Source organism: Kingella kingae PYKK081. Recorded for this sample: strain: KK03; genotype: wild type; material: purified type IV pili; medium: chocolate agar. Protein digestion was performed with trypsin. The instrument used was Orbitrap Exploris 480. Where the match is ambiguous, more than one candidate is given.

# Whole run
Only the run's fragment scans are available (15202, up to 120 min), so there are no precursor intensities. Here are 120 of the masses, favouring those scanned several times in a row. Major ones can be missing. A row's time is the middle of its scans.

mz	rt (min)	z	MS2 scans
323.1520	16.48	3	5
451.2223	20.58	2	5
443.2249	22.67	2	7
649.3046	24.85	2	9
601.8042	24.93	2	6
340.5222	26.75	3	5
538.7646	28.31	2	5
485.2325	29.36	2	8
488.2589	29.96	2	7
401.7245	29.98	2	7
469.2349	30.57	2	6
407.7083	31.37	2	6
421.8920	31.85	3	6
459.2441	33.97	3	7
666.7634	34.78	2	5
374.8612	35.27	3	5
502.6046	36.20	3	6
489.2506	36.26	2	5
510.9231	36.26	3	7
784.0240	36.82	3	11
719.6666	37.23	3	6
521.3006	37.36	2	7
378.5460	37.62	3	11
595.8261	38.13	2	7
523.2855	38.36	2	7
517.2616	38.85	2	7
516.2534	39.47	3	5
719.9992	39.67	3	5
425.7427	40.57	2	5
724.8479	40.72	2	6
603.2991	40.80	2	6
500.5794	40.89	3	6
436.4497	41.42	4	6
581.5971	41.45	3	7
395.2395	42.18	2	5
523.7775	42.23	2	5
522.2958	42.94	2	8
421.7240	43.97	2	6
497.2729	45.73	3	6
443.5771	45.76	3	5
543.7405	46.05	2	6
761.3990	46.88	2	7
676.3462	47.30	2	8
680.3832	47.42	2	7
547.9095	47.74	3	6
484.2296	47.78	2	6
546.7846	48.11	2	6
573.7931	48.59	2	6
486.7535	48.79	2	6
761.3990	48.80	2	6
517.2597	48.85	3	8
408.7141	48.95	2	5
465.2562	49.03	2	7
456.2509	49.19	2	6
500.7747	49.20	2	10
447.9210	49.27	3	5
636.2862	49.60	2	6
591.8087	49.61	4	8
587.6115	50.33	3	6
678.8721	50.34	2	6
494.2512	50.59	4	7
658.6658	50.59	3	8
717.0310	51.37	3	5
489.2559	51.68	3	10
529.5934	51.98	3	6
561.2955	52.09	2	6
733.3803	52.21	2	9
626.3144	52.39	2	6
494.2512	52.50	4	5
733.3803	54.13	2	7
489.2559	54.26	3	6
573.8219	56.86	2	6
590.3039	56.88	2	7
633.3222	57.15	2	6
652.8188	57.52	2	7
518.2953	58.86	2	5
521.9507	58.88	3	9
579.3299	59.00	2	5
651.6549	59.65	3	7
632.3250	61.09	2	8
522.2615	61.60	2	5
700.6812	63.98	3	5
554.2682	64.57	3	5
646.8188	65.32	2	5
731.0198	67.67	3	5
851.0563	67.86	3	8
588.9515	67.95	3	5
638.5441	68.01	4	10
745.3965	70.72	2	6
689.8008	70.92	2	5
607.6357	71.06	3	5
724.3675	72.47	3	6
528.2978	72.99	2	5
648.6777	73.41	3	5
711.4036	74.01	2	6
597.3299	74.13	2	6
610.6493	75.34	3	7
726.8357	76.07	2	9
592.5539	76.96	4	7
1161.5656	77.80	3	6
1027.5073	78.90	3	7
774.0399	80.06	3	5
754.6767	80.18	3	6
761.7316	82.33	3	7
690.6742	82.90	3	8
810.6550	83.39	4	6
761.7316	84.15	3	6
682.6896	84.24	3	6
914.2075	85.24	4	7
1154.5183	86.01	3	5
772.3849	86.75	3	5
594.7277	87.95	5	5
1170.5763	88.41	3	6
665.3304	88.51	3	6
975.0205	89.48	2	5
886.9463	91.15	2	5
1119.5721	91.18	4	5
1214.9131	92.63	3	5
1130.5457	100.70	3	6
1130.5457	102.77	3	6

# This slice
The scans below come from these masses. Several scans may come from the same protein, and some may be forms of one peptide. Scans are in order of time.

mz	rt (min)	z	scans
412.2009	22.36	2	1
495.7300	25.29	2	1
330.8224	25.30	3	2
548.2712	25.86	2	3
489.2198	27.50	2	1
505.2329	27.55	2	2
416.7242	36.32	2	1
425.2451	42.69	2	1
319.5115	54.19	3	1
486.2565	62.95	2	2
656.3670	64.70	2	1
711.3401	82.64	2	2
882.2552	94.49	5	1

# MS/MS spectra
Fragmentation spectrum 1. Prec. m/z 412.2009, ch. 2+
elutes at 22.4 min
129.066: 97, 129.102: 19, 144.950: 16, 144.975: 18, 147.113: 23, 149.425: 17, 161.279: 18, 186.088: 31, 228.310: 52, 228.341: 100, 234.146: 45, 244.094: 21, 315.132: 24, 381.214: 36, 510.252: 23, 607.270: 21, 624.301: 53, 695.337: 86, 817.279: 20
Best hit: GAANEFSK, near certain
Matched peaks: 129.066 [b2+], 129.102 [y1-H2O+], 147.113 [y1+], 186.088 [internal-AN], 234.146 [y2+], 244.094 [internal-NE], 315.132 [internal-ANE], 381.214 [y3+], 510.252 [y4+], 607.270 [y5-NH3+], 624.301 [y5+], 695.337 [y6+]

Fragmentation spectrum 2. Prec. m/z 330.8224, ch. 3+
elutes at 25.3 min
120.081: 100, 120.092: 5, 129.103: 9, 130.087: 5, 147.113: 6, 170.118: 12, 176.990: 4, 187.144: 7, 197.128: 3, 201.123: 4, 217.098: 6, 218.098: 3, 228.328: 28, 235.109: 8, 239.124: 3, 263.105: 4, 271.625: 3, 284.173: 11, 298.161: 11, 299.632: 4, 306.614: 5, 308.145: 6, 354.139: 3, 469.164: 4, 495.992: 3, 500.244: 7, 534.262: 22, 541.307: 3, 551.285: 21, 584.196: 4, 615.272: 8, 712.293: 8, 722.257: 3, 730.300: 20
Best hit: IFDDTDHK, near certain
Matched peaks: 120.081 [F immonium], 129.103 [y1-H2O+], 130.087 [y1-NH3+], 147.113 [y1+], 235.109 [internal-FD-CO], 263.105 [internal-FD], 284.173 [y2+], 299.632 [y5-NH3++], 308.145 [y5++], 354.139 [internal-TDH], 500.244 [y4+], 615.272 [y5+], 712.293 [y6-H2O+], 730.300 [y6+]

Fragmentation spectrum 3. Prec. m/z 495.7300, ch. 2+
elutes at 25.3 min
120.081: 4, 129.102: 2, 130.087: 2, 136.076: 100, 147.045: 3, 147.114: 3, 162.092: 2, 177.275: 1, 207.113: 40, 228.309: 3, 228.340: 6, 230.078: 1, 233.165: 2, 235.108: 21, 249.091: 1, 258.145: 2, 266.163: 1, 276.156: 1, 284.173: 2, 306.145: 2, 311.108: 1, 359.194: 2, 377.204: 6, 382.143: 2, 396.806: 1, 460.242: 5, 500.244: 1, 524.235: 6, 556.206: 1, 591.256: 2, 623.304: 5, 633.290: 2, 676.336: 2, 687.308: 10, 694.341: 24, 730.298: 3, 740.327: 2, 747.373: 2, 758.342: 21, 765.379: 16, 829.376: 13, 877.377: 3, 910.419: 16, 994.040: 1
Same neutral mass as scan 2, at another charge and at about the same time. Recurring here: scan 2's y1+, y2+, y4+ and y6+.
Best hit: IFDDTDHK, very likely
Matched peaks: 120.081 [F immonium], 129.102 [y1-H2O+], 130.087 [y1-NH3+], 147.114 [y1+], 233.165 [a2+], 266.163 [y2-H2O+], 284.173 [y2+], 500.244 [y4+], 730.298 [y6+], 877.377 [y7+]
Apparently also in the isolation window: YAAYM(ox)TEK, charge 2, m/z 496.72; its peaks: 235.108 [b2+], 276.156 [y2+], 306.145 [b3+], 377.204 [y3+], 687.308 [y5+], 758.342 [y6+], 829.376 [y7+]

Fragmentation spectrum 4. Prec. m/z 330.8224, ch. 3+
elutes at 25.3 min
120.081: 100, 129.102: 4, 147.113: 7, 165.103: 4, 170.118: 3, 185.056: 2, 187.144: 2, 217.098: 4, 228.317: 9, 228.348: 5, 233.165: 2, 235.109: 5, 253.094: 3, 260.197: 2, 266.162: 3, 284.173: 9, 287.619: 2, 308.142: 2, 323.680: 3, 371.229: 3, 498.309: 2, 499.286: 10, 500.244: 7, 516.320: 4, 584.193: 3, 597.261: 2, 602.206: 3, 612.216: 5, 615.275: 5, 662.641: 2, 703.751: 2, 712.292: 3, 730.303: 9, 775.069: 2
Same precursor as scan 2 and at about the same time. Shared peaks include scan 2's y1+, y2+, y4+, y5+, y5++ and y6+.
Best hit: IFDDTDHK, near certain
Matched peaks: 120.081 [F immonium], 129.102 [y1-H2O+], 147.113 [y1+], 233.165 [a2+], 253.094 [internal-DH], 266.162 [y2-H2O+], 284.173 [y2+], 308.142 [y5++], 500.244 [y4+], 597.261 [y5-H2O+], 615.275 [y5+], 712.292 [y6-H2O+], 730.303 [y6+]

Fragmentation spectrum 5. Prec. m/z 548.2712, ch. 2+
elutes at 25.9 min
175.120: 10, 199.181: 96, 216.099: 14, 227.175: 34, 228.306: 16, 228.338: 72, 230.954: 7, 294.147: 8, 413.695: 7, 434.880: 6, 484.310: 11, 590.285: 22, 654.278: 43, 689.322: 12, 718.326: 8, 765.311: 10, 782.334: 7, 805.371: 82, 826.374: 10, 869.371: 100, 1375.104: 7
Best hit: LLSQGDTSM(ox)K, very likely
Matched peaks: 199.181 [a2+], 216.099 [internal-SQ], 227.175 [b2+], 294.147 [y2+], 654.278 [y6+], 765.311 [y7-NH3+], 782.334 [y7+], 805.371 [y8-CH4SO+], 869.371 [y8+]

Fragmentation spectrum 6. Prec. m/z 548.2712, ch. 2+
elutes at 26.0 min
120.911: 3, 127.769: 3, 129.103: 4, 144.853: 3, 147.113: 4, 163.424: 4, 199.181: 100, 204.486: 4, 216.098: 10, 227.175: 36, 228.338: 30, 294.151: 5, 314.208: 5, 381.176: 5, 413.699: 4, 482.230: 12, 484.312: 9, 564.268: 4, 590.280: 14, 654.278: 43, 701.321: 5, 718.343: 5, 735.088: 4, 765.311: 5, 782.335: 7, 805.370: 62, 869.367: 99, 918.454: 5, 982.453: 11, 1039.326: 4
Same precursor as scan 5 and at about the same time. The peaks in common include scan 5's b2+, y2+, y6+, y7+ and y8+.
Best hit: LLSQGDTSM(ox)K, near certain
Matched peaks: 129.103 [y1-H2O+], 147.113 [y1+], 199.181 [a2+], 216.098 [internal-SQ], 227.175 [b2+], 294.151 [y2+], 314.208 [b3+], 381.176 [y3+], 482.230 [y4+], 590.280 [y6-CH4SO+], 654.278 [y6+], 718.343 [y7-CH4SO+], 765.311 [y7-NH3+], 782.335 [y7+], 805.370 [y8-CH4SO+], 869.367 [y8+], 918.454 [y9-CH4SO+], 982.453 [y9+]

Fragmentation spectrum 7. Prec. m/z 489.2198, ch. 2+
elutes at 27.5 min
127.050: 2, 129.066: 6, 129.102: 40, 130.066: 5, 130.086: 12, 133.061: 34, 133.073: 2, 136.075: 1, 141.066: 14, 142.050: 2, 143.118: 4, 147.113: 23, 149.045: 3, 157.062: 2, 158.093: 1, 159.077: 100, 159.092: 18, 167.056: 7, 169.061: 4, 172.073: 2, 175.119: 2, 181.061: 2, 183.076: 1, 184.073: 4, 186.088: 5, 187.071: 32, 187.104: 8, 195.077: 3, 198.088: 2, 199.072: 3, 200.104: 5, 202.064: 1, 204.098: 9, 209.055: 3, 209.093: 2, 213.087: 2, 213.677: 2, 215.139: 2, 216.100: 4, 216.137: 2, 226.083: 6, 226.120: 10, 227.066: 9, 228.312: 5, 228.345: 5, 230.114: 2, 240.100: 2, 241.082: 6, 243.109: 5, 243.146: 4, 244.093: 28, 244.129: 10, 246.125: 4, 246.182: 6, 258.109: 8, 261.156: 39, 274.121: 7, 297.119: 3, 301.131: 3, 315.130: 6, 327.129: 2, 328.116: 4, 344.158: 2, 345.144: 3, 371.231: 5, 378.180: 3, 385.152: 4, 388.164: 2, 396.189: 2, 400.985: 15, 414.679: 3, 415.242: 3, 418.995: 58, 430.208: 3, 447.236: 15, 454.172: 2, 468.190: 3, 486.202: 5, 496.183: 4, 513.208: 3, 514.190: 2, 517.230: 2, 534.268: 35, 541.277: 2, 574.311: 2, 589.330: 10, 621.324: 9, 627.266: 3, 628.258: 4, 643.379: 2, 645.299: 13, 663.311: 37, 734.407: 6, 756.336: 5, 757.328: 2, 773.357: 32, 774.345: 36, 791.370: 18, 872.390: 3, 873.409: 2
Best hit: DAQESWNK, near certain
Matched peaks: 129.102 [y1-H2O+], 130.086 [y1-NH3+], 147.113 [y1+], 159.077 [a2+], 159.092 [W immonium], 169.061 [b2-H2O+], 187.071 [b2+], 200.104 [internal-AQ], 230.114 [internal-QE-CO], 240.100 [internal-QE-H2O], 243.146 [y2-H2O+], 244.129 [y2-NH3+], 246.125 [internal-SW-CO], 258.109 [internal-QE], 261.156 [y2+], 274.121 [internal-SW], 297.119 [b3-H2O+], 301.131 [internal-WN], 315.130 [b3+], 327.129 [internal-QES-H2O], 345.144 [internal-QES], 388.164 [internal-SWN], 396.189 [y6++], 430.208 [y3-NH3+], 447.236 [y3+], 534.268 [y4+], 645.299 [y5-H2O+], 663.311 [y5+], 773.357 [y6-H2O+], 774.345 [y6-NH3+], 791.370 [y6+]

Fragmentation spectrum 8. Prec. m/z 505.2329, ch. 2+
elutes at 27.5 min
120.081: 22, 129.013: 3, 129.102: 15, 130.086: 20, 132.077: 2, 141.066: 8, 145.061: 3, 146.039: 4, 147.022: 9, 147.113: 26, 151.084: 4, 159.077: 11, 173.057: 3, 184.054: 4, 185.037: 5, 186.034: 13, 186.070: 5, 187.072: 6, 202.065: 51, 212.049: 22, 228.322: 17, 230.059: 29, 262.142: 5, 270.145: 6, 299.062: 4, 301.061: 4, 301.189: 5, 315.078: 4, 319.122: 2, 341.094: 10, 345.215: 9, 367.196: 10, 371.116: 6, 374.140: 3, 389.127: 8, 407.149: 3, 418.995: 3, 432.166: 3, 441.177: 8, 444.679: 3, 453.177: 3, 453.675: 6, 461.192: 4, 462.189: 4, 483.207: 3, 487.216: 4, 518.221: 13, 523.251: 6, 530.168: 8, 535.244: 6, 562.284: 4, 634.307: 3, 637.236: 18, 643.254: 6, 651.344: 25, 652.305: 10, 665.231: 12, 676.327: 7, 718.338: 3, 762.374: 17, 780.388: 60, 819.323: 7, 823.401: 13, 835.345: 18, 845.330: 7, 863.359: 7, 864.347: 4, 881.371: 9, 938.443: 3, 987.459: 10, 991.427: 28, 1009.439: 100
Best hit: ADFNNSVDK, likely
Matched peaks: 120.081 [F immonium], 129.102 [y1-H2O+], 130.086 [y1-NH3+], 147.113 [y1+], 159.077 [a2+], 187.072 [b2+], 262.142 [y2+], 562.284 [y5+], 676.327 [y6+], 823.401 [y7+], 863.359 [b8+]

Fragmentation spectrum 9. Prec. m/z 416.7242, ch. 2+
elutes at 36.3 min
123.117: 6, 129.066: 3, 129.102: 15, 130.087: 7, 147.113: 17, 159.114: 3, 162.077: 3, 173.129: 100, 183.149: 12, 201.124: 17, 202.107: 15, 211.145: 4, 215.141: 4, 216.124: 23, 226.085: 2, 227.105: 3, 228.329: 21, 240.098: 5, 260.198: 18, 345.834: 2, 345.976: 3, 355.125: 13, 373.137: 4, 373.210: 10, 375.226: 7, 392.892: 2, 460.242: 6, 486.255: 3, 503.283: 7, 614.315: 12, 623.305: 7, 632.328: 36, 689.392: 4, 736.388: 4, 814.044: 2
Best hit: SLEQDLK, near certain
Matched peaks: 129.102 [y1-H2O+], 130.087 [y1-NH3+], 147.113 [y1+], 173.129 [a2+], 201.124 [b2+], 260.198 [y2+], 355.125 [internal-EQD-H2O], 373.137 [internal-EQD], 373.210 [y6++], 375.226 [y3+], 486.255 [y4-NH3+], 503.283 [y4+], 614.315 [y5-H2O+], 632.328 [y5+]

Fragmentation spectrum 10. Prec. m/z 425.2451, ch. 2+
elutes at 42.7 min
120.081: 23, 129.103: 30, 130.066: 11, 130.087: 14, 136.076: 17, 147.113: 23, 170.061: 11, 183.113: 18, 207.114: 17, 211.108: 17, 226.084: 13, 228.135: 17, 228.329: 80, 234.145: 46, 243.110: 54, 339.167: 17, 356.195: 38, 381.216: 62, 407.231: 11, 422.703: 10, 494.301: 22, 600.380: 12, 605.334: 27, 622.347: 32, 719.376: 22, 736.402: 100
Best hit: INQIFSK, near certain
Matched peaks: 120.081 [F immonium], 129.103 [y1-H2O+], 130.087 [y1-NH3+], 147.113 [y1+], 211.108 [b2-NH3+], 228.135 [b2+], 234.145 [y2+], 243.110 [internal-NQ], 339.167 [b3-NH3+], 356.195 [b3+], 381.216 [y3+], 494.301 [y4+], 605.334 [y5-NH3+], 719.376 [y6-NH3+], 736.402 [y6+]

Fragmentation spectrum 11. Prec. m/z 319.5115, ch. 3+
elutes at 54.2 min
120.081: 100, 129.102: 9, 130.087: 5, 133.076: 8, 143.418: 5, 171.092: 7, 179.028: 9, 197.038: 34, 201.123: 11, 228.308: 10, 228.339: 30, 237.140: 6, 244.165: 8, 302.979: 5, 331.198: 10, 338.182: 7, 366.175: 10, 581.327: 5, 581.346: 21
Best hit: FDLHISPK, very likely
Matched peaks: 120.081 [F immonium], 129.102 [y1-H2O+], 130.087 [y1-NH3+], 201.123 [internal-IS], 244.165 [y2+], 331.198 [y3+], 338.182 [internal-HIS], 366.175 [internal-DLH], 581.346 [y5+]

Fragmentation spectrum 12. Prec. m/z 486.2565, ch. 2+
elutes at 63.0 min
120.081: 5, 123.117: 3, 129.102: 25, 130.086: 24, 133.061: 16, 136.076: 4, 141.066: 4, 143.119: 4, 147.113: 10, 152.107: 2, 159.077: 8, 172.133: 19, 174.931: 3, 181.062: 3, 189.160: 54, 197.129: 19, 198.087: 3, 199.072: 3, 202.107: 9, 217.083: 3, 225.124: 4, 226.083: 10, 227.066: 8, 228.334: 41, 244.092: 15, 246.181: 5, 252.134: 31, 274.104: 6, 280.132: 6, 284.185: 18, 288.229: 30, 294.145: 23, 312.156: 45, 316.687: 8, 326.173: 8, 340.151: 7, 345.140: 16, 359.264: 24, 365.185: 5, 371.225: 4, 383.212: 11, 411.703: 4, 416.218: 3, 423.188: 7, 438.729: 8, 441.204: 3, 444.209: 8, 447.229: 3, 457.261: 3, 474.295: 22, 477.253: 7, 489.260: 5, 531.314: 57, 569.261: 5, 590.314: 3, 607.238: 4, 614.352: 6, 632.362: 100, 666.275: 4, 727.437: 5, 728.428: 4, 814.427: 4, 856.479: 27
Best hit: no confident match

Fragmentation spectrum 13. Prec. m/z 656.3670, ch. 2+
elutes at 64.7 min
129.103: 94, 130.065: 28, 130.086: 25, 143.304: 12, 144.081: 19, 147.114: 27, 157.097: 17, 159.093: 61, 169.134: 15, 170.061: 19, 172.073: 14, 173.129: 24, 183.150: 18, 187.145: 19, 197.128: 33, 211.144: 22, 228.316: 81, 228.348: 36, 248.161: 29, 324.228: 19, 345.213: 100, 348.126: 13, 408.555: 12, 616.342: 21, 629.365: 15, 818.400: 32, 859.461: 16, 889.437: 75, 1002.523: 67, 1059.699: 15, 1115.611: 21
Best hit: VPLLASDTGSVPR, very likely
Matched peaks: 169.134 [a2+], 197.128 [b2+], 324.228 [internal-PLL], 616.342 [y6+], 818.400 [y8+], 889.437 [y9+], 1002.523 [y10+], 1115.611 [y11+]

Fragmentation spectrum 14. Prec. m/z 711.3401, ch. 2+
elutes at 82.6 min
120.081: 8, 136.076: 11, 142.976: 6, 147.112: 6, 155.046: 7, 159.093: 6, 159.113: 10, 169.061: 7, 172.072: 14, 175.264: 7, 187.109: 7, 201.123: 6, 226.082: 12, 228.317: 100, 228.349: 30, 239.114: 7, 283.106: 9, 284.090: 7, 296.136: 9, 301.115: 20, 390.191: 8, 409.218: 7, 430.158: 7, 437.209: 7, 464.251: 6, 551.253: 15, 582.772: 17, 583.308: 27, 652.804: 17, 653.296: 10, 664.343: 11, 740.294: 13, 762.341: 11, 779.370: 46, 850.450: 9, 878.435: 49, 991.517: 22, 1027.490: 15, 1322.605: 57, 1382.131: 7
Best hit: unassigned

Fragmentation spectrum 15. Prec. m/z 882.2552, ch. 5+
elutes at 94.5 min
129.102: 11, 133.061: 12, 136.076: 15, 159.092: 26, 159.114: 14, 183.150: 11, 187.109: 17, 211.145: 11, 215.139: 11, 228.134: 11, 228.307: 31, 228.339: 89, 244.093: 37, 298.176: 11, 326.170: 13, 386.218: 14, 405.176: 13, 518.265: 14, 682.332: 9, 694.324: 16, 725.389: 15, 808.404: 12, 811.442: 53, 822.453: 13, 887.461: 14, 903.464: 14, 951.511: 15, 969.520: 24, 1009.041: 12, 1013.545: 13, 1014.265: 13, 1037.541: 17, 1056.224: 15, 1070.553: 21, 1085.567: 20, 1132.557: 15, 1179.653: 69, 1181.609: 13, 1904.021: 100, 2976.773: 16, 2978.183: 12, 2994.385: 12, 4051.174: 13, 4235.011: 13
Best hit: no confident match

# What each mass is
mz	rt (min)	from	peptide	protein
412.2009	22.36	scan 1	GAANEFSK	Uncharacterized protein (A0AAX2J2T1)
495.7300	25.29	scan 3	IFDDTDHK	Uncharacterized protein (A0AAX2J2T1)
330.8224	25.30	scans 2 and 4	IFDDTDHK	Uncharacterized protein (A0AAX2J2T1)
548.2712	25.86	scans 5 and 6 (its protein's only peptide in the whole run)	LLSQGDTSM(ox)K	Tat pathway signal sequence domain protein (A0AAX2J4K2) (rests on one peptide)
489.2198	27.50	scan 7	DAQESWNK	Uncharacterized protein (A0AAX2J2T1)
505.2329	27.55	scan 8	ADFNNSVDK (uncertain)	Uncharacterized protein (A0AAX2J2T1), if the peptide is right
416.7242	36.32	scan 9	SLEQDLK	Uncharacterized protein (A0AAX2J2T1)
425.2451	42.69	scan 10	INQIFSK	Uncharacterized protein (A0AAX2J2T1)
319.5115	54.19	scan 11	FDLHISPK	ABC-type uncharacterized transport system, periplasmic component (A0AAX2J217)
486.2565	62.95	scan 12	unknown	-
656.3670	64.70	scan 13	VPLLASDTGSVPR	ABC-type uncharacterized transport system, periplasmic component (A0AAX2J217)
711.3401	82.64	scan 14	unknown	-
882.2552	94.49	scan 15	unknown	-

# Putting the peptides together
- Scans 1, 2, 3, 4, 7, 9 and 10: 5 peptides of Uncharacterized protein (NCTC10529_00853, A0AAX2J2T1). These scans cover residues 50-57, 144-150, 182-197 and 237-243 of its 252 residues. Scan 8 may belong here too.
- Scans 11 and 13: 2 peptides of ABC-type uncharacterized transport system, periplasmic component (NCTC10529_00134, A0AAX2J217). These scans cover residues 266-278 and 319-326 of its 348 residues.